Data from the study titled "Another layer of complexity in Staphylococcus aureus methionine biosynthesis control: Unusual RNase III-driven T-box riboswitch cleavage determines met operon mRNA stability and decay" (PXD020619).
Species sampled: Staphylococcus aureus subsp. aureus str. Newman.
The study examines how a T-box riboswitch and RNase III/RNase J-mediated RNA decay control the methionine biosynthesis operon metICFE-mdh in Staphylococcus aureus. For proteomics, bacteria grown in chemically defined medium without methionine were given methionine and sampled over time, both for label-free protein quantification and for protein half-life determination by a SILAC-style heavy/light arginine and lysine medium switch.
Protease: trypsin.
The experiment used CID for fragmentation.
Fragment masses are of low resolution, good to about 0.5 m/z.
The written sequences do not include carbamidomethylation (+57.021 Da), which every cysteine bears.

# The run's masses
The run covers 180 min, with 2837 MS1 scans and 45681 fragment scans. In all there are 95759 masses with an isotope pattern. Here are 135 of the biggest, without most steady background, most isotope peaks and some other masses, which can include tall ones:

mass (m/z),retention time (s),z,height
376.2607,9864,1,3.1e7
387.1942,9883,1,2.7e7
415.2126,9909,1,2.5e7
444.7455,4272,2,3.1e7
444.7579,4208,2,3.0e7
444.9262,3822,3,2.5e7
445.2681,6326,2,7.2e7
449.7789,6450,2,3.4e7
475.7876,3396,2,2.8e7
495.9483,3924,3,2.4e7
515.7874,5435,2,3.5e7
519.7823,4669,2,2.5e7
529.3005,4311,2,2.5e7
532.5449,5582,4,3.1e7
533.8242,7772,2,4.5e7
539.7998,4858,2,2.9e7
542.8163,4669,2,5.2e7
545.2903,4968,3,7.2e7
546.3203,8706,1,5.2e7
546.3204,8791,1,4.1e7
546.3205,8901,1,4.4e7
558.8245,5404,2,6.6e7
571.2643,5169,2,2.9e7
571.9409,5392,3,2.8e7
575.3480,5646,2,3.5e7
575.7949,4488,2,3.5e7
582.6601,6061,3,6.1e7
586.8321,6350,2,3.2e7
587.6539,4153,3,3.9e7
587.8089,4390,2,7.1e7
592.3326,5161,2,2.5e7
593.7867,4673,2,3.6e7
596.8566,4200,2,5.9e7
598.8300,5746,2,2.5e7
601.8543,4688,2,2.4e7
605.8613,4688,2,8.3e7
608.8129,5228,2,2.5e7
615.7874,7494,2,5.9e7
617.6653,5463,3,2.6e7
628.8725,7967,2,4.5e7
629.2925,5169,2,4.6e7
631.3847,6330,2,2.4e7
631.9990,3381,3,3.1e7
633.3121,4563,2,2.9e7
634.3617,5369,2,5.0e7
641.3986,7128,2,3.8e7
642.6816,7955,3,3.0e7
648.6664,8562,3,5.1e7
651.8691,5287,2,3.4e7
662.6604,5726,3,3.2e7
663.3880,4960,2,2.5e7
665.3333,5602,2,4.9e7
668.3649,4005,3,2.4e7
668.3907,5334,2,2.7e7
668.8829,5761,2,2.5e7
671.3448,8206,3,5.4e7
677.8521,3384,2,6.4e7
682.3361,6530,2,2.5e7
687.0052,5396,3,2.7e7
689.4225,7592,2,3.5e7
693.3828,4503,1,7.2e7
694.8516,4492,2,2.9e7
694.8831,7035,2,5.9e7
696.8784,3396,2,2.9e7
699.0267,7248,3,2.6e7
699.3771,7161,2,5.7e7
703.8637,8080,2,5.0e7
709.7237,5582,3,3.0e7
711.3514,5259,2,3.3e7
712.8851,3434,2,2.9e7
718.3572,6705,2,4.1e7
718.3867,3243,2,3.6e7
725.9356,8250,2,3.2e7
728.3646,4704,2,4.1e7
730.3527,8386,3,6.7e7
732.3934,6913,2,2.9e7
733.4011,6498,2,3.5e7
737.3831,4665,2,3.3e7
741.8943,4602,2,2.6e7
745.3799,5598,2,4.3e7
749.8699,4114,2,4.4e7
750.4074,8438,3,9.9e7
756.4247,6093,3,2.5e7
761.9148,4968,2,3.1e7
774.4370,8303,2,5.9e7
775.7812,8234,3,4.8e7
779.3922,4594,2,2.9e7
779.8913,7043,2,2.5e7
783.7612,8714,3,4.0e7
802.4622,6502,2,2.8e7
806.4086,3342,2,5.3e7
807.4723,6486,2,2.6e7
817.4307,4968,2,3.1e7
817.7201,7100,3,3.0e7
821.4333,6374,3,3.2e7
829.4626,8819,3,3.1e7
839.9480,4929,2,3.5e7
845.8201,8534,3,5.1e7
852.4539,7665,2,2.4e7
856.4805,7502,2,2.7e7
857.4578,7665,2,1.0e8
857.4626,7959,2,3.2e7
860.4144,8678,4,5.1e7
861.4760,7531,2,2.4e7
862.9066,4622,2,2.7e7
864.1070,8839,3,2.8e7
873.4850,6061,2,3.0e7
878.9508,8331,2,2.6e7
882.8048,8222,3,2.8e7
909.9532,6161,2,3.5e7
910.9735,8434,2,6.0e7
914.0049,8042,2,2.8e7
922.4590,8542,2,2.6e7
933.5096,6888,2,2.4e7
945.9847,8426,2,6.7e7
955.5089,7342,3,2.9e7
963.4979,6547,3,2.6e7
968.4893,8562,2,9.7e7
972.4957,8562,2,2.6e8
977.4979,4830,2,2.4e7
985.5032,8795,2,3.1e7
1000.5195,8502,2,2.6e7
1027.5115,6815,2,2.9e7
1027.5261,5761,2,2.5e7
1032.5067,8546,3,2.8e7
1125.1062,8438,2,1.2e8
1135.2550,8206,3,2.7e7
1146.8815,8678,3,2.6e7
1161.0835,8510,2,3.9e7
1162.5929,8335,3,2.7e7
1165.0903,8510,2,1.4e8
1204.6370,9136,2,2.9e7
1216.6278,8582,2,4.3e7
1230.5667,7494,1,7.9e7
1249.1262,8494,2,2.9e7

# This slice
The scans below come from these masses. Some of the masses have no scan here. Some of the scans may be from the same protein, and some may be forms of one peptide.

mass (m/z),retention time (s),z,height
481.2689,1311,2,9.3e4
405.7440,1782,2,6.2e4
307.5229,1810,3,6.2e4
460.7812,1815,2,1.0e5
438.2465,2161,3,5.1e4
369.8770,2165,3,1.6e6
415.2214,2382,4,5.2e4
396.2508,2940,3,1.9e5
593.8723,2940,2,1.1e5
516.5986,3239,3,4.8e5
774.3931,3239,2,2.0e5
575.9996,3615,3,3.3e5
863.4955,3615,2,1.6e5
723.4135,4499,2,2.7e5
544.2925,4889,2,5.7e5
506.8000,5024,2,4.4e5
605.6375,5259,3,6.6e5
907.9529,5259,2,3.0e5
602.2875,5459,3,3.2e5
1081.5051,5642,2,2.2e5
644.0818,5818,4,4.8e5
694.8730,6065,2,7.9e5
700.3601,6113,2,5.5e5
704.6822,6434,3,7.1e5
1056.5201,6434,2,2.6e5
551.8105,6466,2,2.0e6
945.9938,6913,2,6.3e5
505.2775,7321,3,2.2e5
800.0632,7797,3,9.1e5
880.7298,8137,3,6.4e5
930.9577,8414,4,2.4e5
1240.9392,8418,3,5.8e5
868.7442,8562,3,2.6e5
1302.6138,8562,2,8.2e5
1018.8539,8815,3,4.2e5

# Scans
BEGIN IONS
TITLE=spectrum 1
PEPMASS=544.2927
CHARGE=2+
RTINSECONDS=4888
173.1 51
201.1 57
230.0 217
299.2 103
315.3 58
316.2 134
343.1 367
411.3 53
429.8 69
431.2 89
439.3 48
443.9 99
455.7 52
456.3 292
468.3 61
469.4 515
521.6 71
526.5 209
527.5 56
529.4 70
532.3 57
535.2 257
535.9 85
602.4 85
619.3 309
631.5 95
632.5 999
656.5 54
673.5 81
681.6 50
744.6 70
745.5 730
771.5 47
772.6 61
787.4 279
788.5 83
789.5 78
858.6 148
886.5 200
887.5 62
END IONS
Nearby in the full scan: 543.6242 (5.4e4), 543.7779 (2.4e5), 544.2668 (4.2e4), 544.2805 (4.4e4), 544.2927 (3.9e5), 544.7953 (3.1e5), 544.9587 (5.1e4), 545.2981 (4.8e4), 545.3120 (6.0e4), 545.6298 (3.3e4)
Proposed sequence: DNILYGINR[+10.0083] (0.99)
Fragment ions:
y2 299.2
y4 469.4
y5 632.5
y6 745.5
y7 858.6
y7 2+ 429.8
b2 230.0
b3 343.1
b4 456.3
b5 619.3
b7 789.5
b4-NH3 439.3
b5-NH3 602.4
b7-H2O 771.5
b7-NH3 772.6
b8-NH3 886.5
a3 315.3
precursor-H2O 2+ 535.2
b8-NH3 isotope 887.5

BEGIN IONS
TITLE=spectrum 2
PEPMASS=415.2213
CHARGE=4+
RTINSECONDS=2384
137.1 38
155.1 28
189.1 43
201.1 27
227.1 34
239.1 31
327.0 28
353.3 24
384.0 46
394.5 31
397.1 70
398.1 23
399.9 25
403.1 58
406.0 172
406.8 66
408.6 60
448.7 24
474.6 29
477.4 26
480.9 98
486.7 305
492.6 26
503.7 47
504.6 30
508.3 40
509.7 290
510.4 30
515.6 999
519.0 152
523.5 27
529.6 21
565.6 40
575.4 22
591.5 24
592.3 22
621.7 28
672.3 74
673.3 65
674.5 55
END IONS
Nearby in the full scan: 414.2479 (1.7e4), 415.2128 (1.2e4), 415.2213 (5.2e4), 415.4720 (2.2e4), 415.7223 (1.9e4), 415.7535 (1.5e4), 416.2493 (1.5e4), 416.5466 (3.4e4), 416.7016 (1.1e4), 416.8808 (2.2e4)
Proposed sequence: ISNTER[+10.0083]LELDNAHK[+8.0142] (0.99)
Fragment ions:
y1 155.1
y11 2+ 672.3
y12 3+ 486.7
y13 3+ 515.6
b2 201.1
b10 2+ 591.5
y13-H2O 3+ 509.7
y12-H2O 3+ or y12-NH3 3+ 480.9

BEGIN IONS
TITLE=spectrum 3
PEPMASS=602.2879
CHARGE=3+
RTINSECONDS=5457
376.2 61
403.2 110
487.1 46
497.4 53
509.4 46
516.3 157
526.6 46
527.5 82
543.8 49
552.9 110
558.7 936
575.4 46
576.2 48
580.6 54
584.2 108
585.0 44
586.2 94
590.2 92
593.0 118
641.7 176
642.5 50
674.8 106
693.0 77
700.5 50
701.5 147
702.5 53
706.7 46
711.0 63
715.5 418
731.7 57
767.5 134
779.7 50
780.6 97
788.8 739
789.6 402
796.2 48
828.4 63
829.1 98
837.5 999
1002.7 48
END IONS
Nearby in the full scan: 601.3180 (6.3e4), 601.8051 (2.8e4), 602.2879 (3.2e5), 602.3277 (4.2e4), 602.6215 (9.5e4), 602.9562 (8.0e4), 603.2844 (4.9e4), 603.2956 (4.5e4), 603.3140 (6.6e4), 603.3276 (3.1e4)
Proposed sequence: MPFFDK[+8.0142]NESGQLMSR[+10.0083] (0.99)
Fragment ions:
y3 403.2
y4 516.3
y6 701.5
y10 2+ 584.2
y11 2+ 641.7
y12 2+ 715.5
y13 2+ 788.8
y14 2+ 837.5
y14 3+ 558.7
b3 376.2
b8 2+ 509.4
b9 2+ 552.9
b13 2+ 767.5
y10-H2O 2+ 575.4
y14-H2O 2+ 828.4
b9-H2O 2+ 543.8
y6 isotope 702.5

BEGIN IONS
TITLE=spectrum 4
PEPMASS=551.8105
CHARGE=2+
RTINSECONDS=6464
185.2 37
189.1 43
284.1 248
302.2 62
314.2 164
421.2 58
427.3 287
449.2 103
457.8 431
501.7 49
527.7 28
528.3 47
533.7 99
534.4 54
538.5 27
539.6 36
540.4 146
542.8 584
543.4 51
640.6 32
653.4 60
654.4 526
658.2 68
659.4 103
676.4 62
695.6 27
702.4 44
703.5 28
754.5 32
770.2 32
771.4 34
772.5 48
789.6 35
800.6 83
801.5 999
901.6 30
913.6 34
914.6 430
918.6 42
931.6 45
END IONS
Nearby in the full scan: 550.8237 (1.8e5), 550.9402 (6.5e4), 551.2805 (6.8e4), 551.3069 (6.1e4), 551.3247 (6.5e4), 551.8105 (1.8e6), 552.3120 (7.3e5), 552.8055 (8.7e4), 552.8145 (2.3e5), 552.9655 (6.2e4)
Proposed sequence: STIFNLIER[+10.0083] (0.99)
Fragment ions:
y1 185.2
y2 314.2
y3 427.3
y4 540.4
y5 654.4
y6 801.5
y7 914.6
y7 2+ 457.8
b2 189.1
b3 302.2
b4 449.2
b6 676.4
b7 789.6
b8 918.6
b3-H2O 284.1
b6-NH3 659.4
b7-H2O 771.4
b7-NH3 772.5
b8-NH3 901.6
a4 421.2
precursor-H2O 2+ 542.8

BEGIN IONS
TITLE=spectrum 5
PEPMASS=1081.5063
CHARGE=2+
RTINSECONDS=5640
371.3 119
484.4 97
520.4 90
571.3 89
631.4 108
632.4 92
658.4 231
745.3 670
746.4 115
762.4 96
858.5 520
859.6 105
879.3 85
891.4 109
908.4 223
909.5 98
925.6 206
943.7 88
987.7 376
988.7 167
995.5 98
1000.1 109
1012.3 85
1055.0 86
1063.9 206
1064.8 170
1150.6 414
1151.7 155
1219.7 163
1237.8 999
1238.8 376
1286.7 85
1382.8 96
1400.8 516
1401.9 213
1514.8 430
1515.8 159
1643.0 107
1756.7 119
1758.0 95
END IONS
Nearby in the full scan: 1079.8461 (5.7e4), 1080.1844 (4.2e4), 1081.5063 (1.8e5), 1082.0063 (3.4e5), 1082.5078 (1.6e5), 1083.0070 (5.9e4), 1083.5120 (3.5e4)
Proposed sequence: YLENQNYSYELSSSLSEK[+8.0142] (0.99)
Fragment ions:
y3 371.3
y4 484.4
y5 571.3
y6 658.4
y8 858.5
y9 987.7
y10 1150.6
y11 1237.8
y12 1400.8
y13 1514.8
y14 1643.0
y15 1756.7
y15 2+ 879.3
y16 2+ 943.7
y17 2+ 1000.1
b4 520.4
b6 762.4
b7 925.6
b8 1012.3
y11-H2O 1219.7
y12-H2O 1382.8
b5-NH3 631.4
b7-NH3 908.4
b8-NH3 995.5
b10-H2O 1286.7
y7 or b6-NH3 745.3
y8 isotope 859.6
b7-NH3 isotope 909.5
y9 isotope 988.7
y10 isotope 1151.7
y11 isotope 1238.8
y12 isotope 1401.9
y13 isotope 1515.8

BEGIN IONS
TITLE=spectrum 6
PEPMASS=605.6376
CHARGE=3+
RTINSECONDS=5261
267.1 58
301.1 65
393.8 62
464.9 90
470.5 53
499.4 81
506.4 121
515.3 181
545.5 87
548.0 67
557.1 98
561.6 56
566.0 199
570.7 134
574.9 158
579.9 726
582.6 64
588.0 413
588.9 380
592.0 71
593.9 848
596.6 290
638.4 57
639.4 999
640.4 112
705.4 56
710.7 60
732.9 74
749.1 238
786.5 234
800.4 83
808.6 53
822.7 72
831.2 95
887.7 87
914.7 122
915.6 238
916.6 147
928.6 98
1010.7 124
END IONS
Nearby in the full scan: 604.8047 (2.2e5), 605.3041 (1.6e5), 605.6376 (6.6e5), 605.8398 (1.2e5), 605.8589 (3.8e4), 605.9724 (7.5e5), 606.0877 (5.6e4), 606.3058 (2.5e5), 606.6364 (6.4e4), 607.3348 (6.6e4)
Proposed sequence: YHSLIADGATFPNCLK[+8.0142] (0.90)
Fragment ions:
y5 639.4
y6 786.5
y6 2+ 393.8
y7 887.7
y10 2+ 566.0
b2 301.1
b7 800.4
b9 928.6
b9 2+ 464.9
b10 2+ 515.3
b15 2+ 831.2
y9-H2O 2+ 499.4
y10-H2O 2+ 557.1
y13-H2O 2+ 705.4
y14-H2O 2+ 749.1
b10-H2O 2+ 506.4
b11-H2O 2+ 579.9
y5 isotope 640.4

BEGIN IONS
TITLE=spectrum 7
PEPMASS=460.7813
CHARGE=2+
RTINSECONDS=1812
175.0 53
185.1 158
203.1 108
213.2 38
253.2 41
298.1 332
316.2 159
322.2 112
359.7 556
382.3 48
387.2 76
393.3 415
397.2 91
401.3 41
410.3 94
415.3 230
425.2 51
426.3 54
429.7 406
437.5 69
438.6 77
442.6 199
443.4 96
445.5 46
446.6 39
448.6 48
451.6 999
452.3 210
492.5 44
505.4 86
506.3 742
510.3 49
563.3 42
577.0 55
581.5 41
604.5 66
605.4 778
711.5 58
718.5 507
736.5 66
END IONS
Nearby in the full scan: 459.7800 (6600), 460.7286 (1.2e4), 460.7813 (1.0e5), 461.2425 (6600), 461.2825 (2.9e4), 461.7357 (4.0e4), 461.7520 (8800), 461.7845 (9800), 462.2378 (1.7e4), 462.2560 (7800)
Proposed sequence: TTIVIAHR[+10.0083] (0.99)
Fragment ions:
y2 322.2
y3 393.3
y4 506.3
y5 605.4
y6 718.5
y6 2+ 359.7
y7 2+ 410.3
b2 203.1
b3 316.2
b4 415.3
b7 736.5
b4-H2O 397.2
b5-H2O 510.3
b6-H2O 581.5
a2 175.0
b2-H2O or y1 185.1
precursor-H2O 2+ 451.6

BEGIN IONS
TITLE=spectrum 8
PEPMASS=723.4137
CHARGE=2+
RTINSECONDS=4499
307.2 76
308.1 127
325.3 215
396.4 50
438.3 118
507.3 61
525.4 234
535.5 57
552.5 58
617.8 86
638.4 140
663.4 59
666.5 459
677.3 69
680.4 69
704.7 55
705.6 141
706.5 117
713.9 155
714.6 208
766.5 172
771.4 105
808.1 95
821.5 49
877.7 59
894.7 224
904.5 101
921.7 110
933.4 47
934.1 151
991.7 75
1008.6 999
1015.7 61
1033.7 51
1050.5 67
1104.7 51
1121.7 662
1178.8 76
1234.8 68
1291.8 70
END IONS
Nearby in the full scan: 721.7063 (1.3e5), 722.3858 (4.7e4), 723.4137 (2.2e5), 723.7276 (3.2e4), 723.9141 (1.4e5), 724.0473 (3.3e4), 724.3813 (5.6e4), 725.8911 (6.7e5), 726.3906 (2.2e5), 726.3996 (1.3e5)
Proposed sequence: NPIINQQIEQLK[+8.0142] (0.99)
Fragment ions:
y3 396.4
y4 525.4
y5 638.4
y6 766.5
y7 894.7
y8 1008.6
y9 1121.7
y10 1234.8
y10 2+ 617.8
y11 2+ 666.5
b3 325.3
b4 438.3
b6 680.4
b8 921.7
b9 1050.5
b10 1178.8
b11 1291.8
y4-H2O 507.3
y7-NH3 877.7
y8-NH3 991.7
y9-NH3 1104.7
b3-H2O 307.2
b3-NH3 308.1
b5-NH3 535.5
b6-NH3 663.4
b8-NH3 904.5
b9-NH3 1033.7
precursor-H2O 2+ 714.6

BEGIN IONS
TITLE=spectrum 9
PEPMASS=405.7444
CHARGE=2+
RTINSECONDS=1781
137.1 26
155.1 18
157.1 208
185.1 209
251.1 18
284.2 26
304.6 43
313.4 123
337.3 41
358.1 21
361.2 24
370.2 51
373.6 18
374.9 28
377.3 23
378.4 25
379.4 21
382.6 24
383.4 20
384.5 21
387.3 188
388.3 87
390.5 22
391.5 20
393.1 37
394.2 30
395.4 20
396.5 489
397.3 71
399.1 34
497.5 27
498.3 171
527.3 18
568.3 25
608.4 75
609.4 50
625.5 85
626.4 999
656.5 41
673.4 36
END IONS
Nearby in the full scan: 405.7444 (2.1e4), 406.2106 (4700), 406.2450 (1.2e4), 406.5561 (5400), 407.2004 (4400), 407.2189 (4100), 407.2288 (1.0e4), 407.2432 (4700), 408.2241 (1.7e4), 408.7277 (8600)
Proposed sequence: AIQTLEK[+8.0142] (0.99)
Fragment ions:
y1 155.1
y2 284.2
y4 498.3
y5 626.4
b2 185.1
b3 313.4
b5 527.3
b6 656.5
y1-H2O 137.1
y5-H2O 608.4
a2 157.1
precursor-H2O 2+ 396.5

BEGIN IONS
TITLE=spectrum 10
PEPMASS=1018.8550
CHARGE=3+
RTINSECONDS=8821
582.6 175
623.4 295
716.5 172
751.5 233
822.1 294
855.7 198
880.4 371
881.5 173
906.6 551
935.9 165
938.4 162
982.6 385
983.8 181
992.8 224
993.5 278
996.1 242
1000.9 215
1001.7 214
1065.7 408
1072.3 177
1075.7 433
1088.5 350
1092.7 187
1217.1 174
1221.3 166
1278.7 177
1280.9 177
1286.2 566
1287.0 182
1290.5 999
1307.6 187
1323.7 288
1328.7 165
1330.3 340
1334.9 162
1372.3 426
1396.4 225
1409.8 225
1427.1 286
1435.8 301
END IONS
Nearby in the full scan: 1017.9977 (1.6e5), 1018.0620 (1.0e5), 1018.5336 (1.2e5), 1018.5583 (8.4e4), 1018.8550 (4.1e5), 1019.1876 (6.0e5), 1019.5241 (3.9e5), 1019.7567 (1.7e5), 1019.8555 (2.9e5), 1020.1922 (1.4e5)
Proposed sequence: AIVISPGPGNPDDYPILNEVLEQFYQR[+10.0083] (0.90)
Fragment ions:
y4 623.4
y5 751.5
y6 880.4
y7 993.5
y8 1092.7
y22 2+ 1286.2
b10 906.6
b21 2+ 1088.5
b23 2+ 1217.1
b24 2+ 1290.5
y25 2+ or b26 2+ 1435.8
y6 isotope 881.5

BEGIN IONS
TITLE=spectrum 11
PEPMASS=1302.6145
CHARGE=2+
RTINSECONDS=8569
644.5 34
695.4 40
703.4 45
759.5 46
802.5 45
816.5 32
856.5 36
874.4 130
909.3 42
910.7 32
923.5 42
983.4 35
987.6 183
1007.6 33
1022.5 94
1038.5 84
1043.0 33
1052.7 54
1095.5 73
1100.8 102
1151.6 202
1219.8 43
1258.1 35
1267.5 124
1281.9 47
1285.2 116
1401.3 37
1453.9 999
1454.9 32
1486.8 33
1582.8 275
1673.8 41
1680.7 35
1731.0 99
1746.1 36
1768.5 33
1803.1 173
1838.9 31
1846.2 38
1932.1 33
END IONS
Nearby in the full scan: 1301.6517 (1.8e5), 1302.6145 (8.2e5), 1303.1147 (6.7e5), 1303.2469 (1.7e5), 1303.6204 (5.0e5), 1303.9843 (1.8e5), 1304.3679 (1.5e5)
Proposed sequence: AIEMVEEGYEPQQIIDDLTNMR[+10.0083] (0.99)
Fragment ions:
y5 644.5
y6 759.5
y7 874.4
y8 987.6
y9 1100.8
y12 1453.9
y13 1582.8
y14 1746.1
y15 1803.1
y16 1932.1
y21 2+ 1267.5
b7 802.5
b9 1022.5
b10 1151.6
b15 1731.0
y7-H2O 856.5
b13-H2O 1486.8
y12 isotope 1454.9

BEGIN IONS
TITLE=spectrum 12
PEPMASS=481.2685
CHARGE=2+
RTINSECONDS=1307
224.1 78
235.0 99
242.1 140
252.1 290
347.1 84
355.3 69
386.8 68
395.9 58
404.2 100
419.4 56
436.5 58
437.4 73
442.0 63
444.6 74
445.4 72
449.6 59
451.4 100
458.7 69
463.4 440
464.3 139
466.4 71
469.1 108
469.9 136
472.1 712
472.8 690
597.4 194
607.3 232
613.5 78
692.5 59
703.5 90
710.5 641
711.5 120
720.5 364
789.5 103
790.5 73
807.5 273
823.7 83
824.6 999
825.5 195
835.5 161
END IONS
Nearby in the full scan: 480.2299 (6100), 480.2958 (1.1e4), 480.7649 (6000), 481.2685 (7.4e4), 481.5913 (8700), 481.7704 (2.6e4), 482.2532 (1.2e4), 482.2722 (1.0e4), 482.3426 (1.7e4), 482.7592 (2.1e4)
Proposed sequence: HNLNQLSK[+8.0142] (0.99)
Fragment ions:
y2 242.1
y3 355.3
y5 597.4
y6 710.5
y7 824.6
b2 252.1
b5 607.3
b6 720.5
b7 807.5
y4-NH3 466.4
b2-NH3 235.0
b3-H2O 347.1
b6-NH3 703.5
b7-H2O 789.5
precursor-H2O 2+ 472.1
y6 isotope 711.5
y7 isotope 825.5

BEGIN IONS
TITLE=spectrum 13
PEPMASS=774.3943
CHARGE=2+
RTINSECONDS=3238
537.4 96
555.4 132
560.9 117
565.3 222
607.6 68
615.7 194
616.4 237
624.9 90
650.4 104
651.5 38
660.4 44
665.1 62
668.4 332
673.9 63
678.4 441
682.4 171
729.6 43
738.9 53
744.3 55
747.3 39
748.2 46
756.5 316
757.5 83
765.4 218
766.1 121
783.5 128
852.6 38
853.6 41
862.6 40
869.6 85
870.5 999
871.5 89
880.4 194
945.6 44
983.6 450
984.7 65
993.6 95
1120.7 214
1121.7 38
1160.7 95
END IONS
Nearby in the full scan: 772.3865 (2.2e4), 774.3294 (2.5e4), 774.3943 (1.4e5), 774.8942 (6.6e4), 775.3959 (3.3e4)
Proposed sequence: ALDQHISDLNQQR[+10.0083] (0.99)
Fragment ions:
y4 555.4
y5 668.4
y6 783.5
y7 870.5
y8 983.6
y9 1120.7
y9 2+ 560.9
y10 2+ 624.9
y12 2+ 738.9
b5 565.3
b6 678.4
b8 880.4
b9 993.6
y7-NH3 853.6
b6-H2O 660.4
b7-H2O 747.3
b8-H2O 862.6
a5 or y4-H2O 537.4
y5-H2O or a6 650.4
y11 2+ or b12 2+ 682.4
y7 isotope 871.5
y8 isotope 984.7
y9 isotope 1121.7

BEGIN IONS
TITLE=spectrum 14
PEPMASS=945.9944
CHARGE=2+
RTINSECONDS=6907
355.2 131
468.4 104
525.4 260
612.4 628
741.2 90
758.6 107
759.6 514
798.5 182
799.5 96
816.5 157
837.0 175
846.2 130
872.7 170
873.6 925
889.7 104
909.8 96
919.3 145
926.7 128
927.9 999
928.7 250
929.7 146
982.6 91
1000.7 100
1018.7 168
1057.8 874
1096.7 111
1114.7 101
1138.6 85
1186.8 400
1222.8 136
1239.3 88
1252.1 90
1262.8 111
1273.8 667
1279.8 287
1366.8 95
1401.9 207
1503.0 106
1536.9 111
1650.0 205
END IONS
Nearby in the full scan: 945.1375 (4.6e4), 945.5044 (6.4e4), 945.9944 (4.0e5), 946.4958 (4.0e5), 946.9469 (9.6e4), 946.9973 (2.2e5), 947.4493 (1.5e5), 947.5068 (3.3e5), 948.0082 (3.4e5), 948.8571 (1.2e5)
Proposed sequence: ISTSTQSEIANFSGLLGR[+10.0083] (0.99)
Fragment ions:
y3 355.2
y4 468.4
y5 525.4
y6 612.4
y7 759.6
y8 873.6
y10 1057.8
y11 1186.8
y12 1273.8
y13 1401.9
y14 1503.0
y16 2+ 846.2
y17 2+ 889.7
b10 1018.7
b12 1279.8
b13 1366.8
b15 1536.9
b16 1650.0
y9-H2O 926.7
b8-H2O 816.5
b11-H2O 1114.7

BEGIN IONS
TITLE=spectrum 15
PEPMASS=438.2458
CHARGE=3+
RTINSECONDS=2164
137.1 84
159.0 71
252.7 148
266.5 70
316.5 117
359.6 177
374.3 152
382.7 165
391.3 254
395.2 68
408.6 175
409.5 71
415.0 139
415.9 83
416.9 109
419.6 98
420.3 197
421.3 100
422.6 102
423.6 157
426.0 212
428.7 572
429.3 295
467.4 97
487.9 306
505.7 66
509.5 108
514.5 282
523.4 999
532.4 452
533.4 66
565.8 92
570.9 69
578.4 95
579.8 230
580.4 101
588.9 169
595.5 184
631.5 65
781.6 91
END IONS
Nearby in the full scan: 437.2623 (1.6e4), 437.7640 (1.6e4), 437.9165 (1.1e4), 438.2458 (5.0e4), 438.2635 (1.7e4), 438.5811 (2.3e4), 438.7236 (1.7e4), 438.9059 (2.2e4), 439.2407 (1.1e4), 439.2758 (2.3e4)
Proposed sequence: IR[+10.0083]DHWQQALK[+8.0142] (0.99)
Fragment ions:
y4 467.4
y5 595.5
y6 781.6
y6 2+ 391.3
b3 395.2
b4 532.4
b5 2+ 359.6
b6 2+ 423.6
b7 2+ 487.9
b8 2+ 523.4
b9 2+ 579.8
y1-H2O 137.1
b9-H2O 2+ 570.9
immonium W 159.0
b4 isotope 533.4

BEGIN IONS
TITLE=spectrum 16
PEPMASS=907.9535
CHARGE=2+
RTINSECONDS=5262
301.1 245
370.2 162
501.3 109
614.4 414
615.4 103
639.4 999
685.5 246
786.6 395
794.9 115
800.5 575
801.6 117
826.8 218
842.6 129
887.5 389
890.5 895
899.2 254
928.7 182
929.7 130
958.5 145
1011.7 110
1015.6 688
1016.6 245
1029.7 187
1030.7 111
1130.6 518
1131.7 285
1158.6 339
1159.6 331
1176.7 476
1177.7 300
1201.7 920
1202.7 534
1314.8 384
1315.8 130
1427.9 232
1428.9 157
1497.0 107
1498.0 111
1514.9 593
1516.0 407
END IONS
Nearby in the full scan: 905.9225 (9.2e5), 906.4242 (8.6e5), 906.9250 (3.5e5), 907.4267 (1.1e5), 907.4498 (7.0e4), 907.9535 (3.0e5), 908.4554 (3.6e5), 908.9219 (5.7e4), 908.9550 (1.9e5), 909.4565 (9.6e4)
The same neutral mass as scan 6, in a different charge state and at about the same time. Recurring here: that scan's b2, b7, b9, y5, y6 and y7.
Proposed sequence: YHSLIADGATFPNCLK[+8.0142] (0.99)
Fragment ions:
y5 639.4
y6 786.6
y7 887.5
y8 958.5
y9 1015.6
y10 1130.6
y11 1201.7
y12 1314.8
y13 1427.9
y14 1514.9
y15 2+ 826.8
b2 301.1
b4 501.3
b5 614.4
b6 685.5
b7 800.5
b9 928.7
b10 1029.7
b11 1176.7
b3-H2O 370.2
b10-H2O 1011.7
b11-H2O 1158.6
precursor-H2O 2+ 899.2
b5 isotope 615.4
b7 isotope 801.6
b9 isotope 929.7
y9 isotope 1016.6
b10 isotope 1030.7
y10 isotope 1131.7
b11 isotope 1177.7
y11 isotope 1202.7
y12 isotope 1315.8
y13 isotope 1428.9
y14 isotope 1516.0

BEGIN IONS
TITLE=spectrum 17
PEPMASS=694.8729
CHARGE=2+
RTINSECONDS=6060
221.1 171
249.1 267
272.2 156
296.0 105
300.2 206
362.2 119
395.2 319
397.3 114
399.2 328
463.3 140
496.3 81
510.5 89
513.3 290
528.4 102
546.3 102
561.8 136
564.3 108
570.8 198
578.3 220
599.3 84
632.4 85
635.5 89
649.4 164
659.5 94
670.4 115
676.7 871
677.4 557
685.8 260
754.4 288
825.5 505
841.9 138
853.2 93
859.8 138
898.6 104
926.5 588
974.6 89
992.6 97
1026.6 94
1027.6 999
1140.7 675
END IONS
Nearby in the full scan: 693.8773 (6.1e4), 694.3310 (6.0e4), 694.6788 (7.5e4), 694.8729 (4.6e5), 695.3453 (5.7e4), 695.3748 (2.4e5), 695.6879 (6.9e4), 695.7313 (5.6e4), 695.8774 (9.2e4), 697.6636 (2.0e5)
Proposed sequence: TFITTADEIIEK[+8.0142] (0.99)
Fragment ions:
y3 397.3
y4 510.5
y6 754.4
y7 825.5
y8 926.5
y9 1027.6
y10 1140.7
y10 2+ 570.8
b2 249.1
b3 362.2
b4 463.3
b5 564.3
b6 635.5
b9 992.6
b5-H2O 546.3
b9-H2O 974.6
a2 221.1
precursor-H2O 2+ 685.8

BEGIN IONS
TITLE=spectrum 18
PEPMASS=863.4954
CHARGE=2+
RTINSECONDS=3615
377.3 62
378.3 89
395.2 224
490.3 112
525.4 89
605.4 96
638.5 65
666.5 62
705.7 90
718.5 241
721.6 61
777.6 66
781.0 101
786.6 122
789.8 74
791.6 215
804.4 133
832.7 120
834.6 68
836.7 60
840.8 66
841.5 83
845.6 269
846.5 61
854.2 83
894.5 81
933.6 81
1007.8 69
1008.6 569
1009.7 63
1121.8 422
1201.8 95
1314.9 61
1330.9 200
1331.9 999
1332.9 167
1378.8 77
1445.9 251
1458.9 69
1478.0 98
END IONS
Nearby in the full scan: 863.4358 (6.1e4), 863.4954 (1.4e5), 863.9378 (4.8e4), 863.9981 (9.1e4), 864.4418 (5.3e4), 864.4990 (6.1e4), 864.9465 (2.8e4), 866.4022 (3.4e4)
Against scan 8, the neutral mass is about 280.16 Da heavier. The peaks in common include scan 8's y4, y5, y7, y8, y9 and y11 2+. Moved by the same mass: scan 8's b3 to 605.4 (b6 here), b4 to 718.5 (b7 here), b8 to 1201.8 (b11 here), b9 to 1330.9 (b12 here), b10 to 1458.9 (b13 here).
Proposed sequence: SGK[+8.0142]NPIINQQIEQLK[+8.0142] (0.99)
Fragment ions:
y4 525.4
y5 638.5
y7 894.5
y8 1008.6
y9 1121.8
y11 1331.9
y11 2+ 666.5
y12 1445.9
y13 2+ 791.6
b4 395.2
b6 605.4
b7 718.5
b8 832.7
b11 1201.8
b12 1330.9
b13 1458.9
b14 2+ 786.6
y11-NH3 1314.9
b4-H2O 377.3
b4-NH3 378.3
y8 isotope 1009.7
y11 isotope 1332.9

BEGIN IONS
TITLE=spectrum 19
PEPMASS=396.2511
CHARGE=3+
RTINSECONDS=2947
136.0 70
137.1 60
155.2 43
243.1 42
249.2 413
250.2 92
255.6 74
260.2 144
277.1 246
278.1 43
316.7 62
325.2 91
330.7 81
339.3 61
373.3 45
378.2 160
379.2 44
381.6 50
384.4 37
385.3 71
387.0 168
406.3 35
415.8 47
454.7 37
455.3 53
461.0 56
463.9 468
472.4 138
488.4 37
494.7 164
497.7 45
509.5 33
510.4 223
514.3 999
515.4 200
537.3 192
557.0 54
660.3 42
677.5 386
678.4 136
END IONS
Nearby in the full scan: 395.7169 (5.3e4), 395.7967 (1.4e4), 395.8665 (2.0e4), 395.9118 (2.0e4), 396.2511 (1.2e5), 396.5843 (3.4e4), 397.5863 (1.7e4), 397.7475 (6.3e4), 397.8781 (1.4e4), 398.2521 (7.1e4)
Proposed sequence: LK[+8.0142]EQGLIIEK[+8.0142] (0.98)
Fragment ions:
y1 155.2
y4 510.4
y9 2+ 537.3
b6 677.5
b6 2+ 339.3
b7-H2O 2+ 387.0
b6-NH3 2+ or b6-H2O 2+ 330.7
b6 isotope 678.4

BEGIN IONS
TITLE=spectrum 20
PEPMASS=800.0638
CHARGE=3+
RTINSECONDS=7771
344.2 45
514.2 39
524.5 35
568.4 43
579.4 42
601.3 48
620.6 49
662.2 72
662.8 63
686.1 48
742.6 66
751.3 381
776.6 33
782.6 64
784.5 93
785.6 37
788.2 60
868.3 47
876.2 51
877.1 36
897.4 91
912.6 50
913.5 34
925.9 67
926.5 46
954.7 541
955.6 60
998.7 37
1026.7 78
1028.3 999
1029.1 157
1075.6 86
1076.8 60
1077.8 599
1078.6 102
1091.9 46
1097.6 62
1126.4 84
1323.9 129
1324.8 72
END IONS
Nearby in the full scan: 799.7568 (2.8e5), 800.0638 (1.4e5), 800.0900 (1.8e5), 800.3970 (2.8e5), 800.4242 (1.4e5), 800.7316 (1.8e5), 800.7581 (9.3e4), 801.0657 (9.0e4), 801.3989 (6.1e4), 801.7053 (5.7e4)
Proposed sequence: FPVFGVQYHPESILSEYGYR[+10.0083] (0.99)
Fragment ions:
y4 568.4
y6 784.5
y7 897.4
y9 1097.6
y11 1323.9
y15 2+ 925.9
y16 2+ 954.7
y17 2+ 1028.3
y18 2+ 1077.8
y19 2+ 1126.4
b3 344.2
b9 1075.6
b13-H2O 2+ 742.6
b13 2+ or y19 3+ 751.3
y6 isotope 785.6
y11 isotope 1324.8

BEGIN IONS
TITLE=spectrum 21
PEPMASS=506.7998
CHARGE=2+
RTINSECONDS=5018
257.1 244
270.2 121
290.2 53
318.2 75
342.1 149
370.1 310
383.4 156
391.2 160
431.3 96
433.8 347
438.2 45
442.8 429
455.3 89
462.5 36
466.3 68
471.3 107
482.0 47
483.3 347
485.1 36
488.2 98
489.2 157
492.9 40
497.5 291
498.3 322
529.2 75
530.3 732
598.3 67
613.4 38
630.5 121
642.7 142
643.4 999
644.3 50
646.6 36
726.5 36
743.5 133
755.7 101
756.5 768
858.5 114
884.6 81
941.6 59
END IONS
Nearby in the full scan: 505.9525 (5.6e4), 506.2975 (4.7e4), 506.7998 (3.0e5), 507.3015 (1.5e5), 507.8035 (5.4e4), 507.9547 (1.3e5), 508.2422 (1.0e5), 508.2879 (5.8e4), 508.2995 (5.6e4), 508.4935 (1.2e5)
Proposed sequence: AGQIIFLDK[+8.0142] (0.99)
Fragment ions:
y2 270.2
y3 383.4
y4 530.3
y5 643.4
y6 756.5
y7 884.6
y7 2+ 442.8
y8 941.6
y8 2+ 471.3
b3 257.1
b4 370.1
b5 483.3
b6 630.5
b7 743.5
b8 858.5
y7-H2O 2+ 433.8
y8-H2O 2+ 462.5
b5-NH3 466.3
b6-NH3 613.4
b7-NH3 726.5
a5 455.3
precursor-H2O 2+ 498.3
y5 isotope 644.3

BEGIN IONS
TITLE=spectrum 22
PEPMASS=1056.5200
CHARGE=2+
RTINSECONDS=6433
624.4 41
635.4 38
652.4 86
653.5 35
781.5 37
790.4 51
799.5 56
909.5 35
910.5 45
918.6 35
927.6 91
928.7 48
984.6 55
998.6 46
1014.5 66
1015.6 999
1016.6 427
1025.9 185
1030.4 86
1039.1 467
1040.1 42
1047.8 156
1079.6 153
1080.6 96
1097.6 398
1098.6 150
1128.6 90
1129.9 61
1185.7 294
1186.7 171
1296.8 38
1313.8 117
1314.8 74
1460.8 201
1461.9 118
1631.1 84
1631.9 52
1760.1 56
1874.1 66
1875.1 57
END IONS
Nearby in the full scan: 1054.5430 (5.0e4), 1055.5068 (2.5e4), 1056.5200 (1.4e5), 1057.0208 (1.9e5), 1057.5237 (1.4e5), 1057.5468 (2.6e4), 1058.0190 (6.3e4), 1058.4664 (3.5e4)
Proposed sequence: HTNEGIFQGLPQNFNVMR[+10.0083] (0.99)
Fragment ions:
y6 790.4
y7 918.6
y8 1015.6
y9 1128.6
y10 1185.7
y11 1313.8
y12 1460.8
y14 1631.1
y15 1760.1
y16 1874.1
b6 652.4
b7 799.5
b8 927.6
b9 984.6
b10 1097.6
y8-NH3 998.6
y11-NH3 1296.8
b6-NH3 635.4
b7-H2O 781.5
b8-H2O 909.5
b8-NH3 910.5
b10-H2O 1079.6
a6 624.4
precursor-H2O 2+ 1047.8
b6 isotope 653.5
b8 isotope 928.7
y8 isotope 1016.6
b10 isotope 1098.6
y10 isotope 1186.7
y11 isotope 1314.8
y12 isotope 1461.9
y14 isotope 1631.9
y16 isotope 1875.1

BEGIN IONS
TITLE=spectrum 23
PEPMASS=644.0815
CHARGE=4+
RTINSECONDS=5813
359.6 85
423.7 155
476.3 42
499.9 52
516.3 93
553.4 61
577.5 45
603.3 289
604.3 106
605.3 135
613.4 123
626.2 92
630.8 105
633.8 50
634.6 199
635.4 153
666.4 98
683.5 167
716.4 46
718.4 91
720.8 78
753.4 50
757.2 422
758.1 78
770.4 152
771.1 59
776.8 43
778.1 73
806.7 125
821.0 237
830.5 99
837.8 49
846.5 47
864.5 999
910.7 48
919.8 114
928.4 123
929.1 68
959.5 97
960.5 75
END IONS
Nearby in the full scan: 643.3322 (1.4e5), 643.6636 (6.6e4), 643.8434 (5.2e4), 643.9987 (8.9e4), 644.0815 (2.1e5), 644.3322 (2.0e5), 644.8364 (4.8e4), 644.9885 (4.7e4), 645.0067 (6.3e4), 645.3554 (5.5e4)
Proposed sequence: GR[+10.0083]HDELQSTVENVK[+8.0142]DELYLSSK[+8.0142] (0.90)
Fragment ions:
y12 2+ 720.8
y13 2+ 770.4
y14 2+ 821.0
y15 2+ 864.5
b4 476.3
b7 846.5
b7 2+ 423.7
b14 2+ 806.7
y7-NH3 830.5
b6 2+ or y6 2+ 359.6
y5 or b5 605.3
y6 or b6 718.4
y16 2+ or b16 2+ 928.4

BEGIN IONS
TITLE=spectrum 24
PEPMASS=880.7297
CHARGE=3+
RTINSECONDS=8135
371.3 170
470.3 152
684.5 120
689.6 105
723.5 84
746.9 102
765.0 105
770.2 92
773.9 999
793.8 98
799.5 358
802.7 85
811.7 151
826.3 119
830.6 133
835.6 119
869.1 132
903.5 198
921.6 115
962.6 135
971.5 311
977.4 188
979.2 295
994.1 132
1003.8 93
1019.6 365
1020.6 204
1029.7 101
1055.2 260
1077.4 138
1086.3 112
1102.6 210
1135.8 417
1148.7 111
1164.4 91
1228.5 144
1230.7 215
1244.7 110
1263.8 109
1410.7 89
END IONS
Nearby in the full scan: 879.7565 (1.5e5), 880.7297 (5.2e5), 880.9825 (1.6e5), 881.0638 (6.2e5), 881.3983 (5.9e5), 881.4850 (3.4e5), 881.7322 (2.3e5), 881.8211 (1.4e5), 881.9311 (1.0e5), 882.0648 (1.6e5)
Proposed sequence: LANCHDFIMQFDEGYDTLVGER[+10.0083] (0.99)
Fragment ions:
y3 371.3
y4 470.3
y6 684.5
y7 799.5
y8 962.6
y9 1019.6
y10 1148.7
y12 1410.7
y13 2+ 770.2
y14 2+ 835.6
b8 971.5
b9 1102.6
b10 1230.7
b11 2+ 689.6
b12 2+ 746.9
b13 2+ 811.7
b15 2+ 921.6
b16 2+ 979.2
b17 2+ 1029.7
b18 2+ 1086.3
b19 2+ 1135.8
b20 2+ 1164.4
b13-H2O 2+ 802.7
y20 2+ or b21 2+ 1228.5
y9 isotope 1020.6

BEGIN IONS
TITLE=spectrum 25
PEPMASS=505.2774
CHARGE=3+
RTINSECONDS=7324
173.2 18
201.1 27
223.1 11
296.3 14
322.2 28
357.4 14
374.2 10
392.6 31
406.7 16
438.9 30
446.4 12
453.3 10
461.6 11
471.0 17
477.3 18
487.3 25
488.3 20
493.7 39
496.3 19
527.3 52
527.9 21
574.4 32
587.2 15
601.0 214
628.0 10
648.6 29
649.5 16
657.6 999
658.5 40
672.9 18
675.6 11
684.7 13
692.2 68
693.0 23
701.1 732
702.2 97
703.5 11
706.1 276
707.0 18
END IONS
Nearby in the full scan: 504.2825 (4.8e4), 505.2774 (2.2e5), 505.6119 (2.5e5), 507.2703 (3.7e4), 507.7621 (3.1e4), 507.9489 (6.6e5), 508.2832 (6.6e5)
Proposed sequence: LSLFHDVQQWLK (0.99)
Fragment ions:
y4 574.4
y8 2+ 527.3
y9 2+ 601.0
y10 2+ 657.6
y11 2+ 701.1
b2 201.1

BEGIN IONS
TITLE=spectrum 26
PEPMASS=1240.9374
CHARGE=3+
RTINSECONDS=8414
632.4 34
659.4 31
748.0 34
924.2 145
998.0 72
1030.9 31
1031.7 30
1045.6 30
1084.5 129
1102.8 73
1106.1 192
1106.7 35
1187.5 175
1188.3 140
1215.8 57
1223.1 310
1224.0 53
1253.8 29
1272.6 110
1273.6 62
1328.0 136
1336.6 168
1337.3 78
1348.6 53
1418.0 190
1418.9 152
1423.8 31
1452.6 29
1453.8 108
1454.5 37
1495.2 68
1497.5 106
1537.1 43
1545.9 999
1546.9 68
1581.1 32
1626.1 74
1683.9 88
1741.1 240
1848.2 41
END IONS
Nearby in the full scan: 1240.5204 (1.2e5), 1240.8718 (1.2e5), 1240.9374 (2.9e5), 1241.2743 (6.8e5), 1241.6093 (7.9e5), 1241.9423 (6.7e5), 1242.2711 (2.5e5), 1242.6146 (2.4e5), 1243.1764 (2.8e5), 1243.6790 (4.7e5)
Proposed sequence: LQDDCPSAYQVAYSEFGPVVAAHLGSGGLGLGYVGR[+10.0083] (0.90)
Fragment ions:
y11 1045.6
y12 1102.8
y13 1215.8
y15 1423.8
y16 2+ 748.0
y20 2+ 924.2
y21 2+ 998.0
y23 2+ 1106.1
y24 2+ 1187.5
y25 2+ 1223.1
y26 2+ 1272.6
y27 2+ 1336.6
y28 2+ 1418.0
y31 3+ 1030.9
b5 632.4
b12 1348.6
b23 2+ 1253.8
b31 2+ 1581.1

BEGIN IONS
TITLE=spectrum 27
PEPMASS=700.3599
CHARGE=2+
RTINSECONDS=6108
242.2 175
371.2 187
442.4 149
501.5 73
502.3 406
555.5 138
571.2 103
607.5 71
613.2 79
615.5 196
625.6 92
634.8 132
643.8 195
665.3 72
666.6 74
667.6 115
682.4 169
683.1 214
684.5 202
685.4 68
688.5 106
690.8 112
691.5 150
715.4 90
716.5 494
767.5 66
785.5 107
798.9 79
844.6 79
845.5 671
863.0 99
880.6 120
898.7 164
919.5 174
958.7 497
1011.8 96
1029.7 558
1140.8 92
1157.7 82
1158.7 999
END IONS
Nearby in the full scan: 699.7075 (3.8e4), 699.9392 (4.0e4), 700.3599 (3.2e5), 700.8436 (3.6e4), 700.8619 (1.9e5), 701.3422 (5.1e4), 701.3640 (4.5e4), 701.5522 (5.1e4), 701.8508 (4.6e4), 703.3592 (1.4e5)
Proposed sequence: IQEALETLMEGR[+10.0083] (0.99)
Fragment ions:
y4 502.3
y5 615.5
y6 716.5
y7 845.5
y8 958.7
y9 1029.7
y10 1158.7
b4 442.4
b5 555.5
b6 684.5
b7 785.5
b8 898.7
b6-H2O 666.6
b6-NH3 667.6
b7-H2O 767.5
b8-H2O 880.6
y2 or b2 242.2
y3 or b3 371.2
precursor-H2O 2+ 691.5
b6 isotope 685.4

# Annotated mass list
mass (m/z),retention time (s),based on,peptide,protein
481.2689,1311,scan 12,HNLNQLSK[+8.0142],YhaN AAA domain-containing protein (A0A0H3K8Z9)
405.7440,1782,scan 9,AIQTLEK[+8.0142],Uncharacterized protein (A0A0H3K6S0)
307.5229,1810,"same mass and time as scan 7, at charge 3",TTIVIAHR[+10.0083],ABC transporter ATP-binding protein (A0A0H3KEV4)
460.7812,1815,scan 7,TTIVIAHR[+10.0083],ABC transporter ATP-binding protein (A0A0H3KEV4)
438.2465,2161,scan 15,IR[+10.0083]DHWQQALK[+8.0142],YhaN AAA domain-containing protein (A0A0H3K8Z9)
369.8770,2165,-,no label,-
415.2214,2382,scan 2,ISNTER[+10.0083]LELDNAHK[+8.0142],ABC transporter ATP-binding protein (A0A0H3KEV4)
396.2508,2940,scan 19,LK[+8.0142]EQGLIIEK[+8.0142],Uncharacterized protein (A0A0H3KAN0)
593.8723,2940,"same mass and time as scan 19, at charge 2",LK[+8.0142]EQGLIIEK[+8.0142],Uncharacterized protein (A0A0H3KAN0)
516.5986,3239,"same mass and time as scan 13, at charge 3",ALDQHISDLNQQR[+10.0083],YhaN AAA domain-containing protein (A0A0H3K8Z9)
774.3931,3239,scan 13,ALDQHISDLNQQR[+10.0083],YhaN AAA domain-containing protein (A0A0H3K8Z9)
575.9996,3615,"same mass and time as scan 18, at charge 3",SGK[+8.0142]NPIINQQIEQLK[+8.0142],YhaN AAA domain-containing protein (A0A0H3K8Z9)
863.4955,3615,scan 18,SGK[+8.0142]NPIINQQIEQLK[+8.0142],YhaN AAA domain-containing protein (A0A0H3K8Z9)
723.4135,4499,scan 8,NPIINQQIEQLK[+8.0142],YhaN AAA domain-containing protein (A0A0H3K8Z9)
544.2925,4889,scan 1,DNILYGINR[+10.0083],ABC transporter ATP-binding protein (A0A0H3KEV4)
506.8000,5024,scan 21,AGQIIFLDK[+8.0142],ABC transporter ATP-binding protein (A0A0H3KEV4)
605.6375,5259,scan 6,YHSLIADGATFPNCLK[+8.0142],pabA
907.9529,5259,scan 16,YHSLIADGATFPNCLK[+8.0142],pabA
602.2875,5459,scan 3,MPFFDK[+8.0142]NESGQLMSR[+10.0083],ABC transporter ATP-binding protein (A0A0H3KEV4)
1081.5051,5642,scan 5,YLENQNYSYELSSSLSEK[+8.0142],YhaN AAA domain-containing protein (A0A0H3K8Z9)
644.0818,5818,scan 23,GR[+10.0083]HDELQSTVENVK[+8.0142]DELYLSSK[+8.0142],YhaN AAA domain-containing protein (A0A0H3K8Z9)
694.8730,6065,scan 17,TFITTADEIIEK[+8.0142],Uncharacterized protein (A0A0H3KAN0)
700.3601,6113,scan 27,IQEALETLMEGR[+10.0083],ABC transporter ATP-binding protein (A0A0H3KEV4)
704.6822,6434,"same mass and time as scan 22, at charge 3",HTNEGIFQGLPQNFNVMR[+10.0083],pabA
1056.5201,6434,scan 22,HTNEGIFQGLPQNFNVMR[+10.0083],pabA
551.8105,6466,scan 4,STIFNLIER[+10.0083],ABC transporter ATP-binding protein (A0A0H3KEV4)
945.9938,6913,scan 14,ISTSTQSEIANFSGLLGR[+10.0083],ABC transporter ATP-binding protein (A0A0H3KEV4)
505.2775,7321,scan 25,LSLFHDVQQWLK,YhaN AAA domain-containing protein (A0A0H3K8Z9)
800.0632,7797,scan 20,FPVFGVQYHPESILSEYGYR[+10.0083],pabA
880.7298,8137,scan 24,LANCHDFIMQFDEGYDTLVGER[+10.0083],ABC transporter ATP-binding protein (A0A0H3KEV4)
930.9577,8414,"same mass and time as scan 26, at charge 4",LQDDCPSAYQVAYSEFGPVVAAHLGSGGLGLGYVGR[+10.0083],Uncharacterized protein (A0A0H3K6S0)
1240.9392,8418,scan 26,LQDDCPSAYQVAYSEFGPVVAAHLGSGGLGLGYVGR[+10.0083],Uncharacterized protein (A0A0H3K6S0)
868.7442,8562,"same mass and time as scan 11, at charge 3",AIEMVEEGYEPQQIIDDLTNMR[+10.0083],Uncharacterized protein (A0A0H3K6S0)
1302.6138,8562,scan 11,AIEMVEEGYEPQQIIDDLTNMR[+10.0083],Uncharacterized protein (A0A0H3K6S0)
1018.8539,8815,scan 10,AIVISPGPGNPDDYPILNEVLEQFYQR[+10.0083],pabA

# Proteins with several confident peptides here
- Scans 1, 2, 3, 4, 7, 14, 21, 24 and 27: 9 peptides of ABC transporter ATP-binding protein (NWMN_0613, A0A0H3KEV4). These scans cover residues 104-118, 183-200, 210-223, 375-383, 427-435, 448-469, 511-530 and 537-545 of its 575 residues.
- Scans 5, 8, 12, 13, 15, 18, 23 and 25: 8 peptides of YhaN AAA domain-containing protein (NWMN_1735, A0A0H3K8Z9). These scans cover residues 178-192, 227-234, 547-556, 577-598, 616-628, 656-667 and 742-759 of its 978 residues.
- Scans 6, 10, 16, 20 and 22: 4 peptides of Para-aminobenzoate synthase component II (pabA, A0A0H3K6Q7). These scans cover residues 47-73, 110-143 and 161-180 of its 197 residues.
- Scans 9, 11 and 26: 3 peptides of Uncharacterized protein (NWMN_0718, A0A0H3K6S0). These scans cover residues 132-153, 210-216 and 248-283 of its 288 residues.
- Scans 17 and 19: 2 peptides of Uncharacterized protein (NWMN_2527, A0A0H3KAN0). These scans cover residues 19-30 and 73-82 of its 151 residues.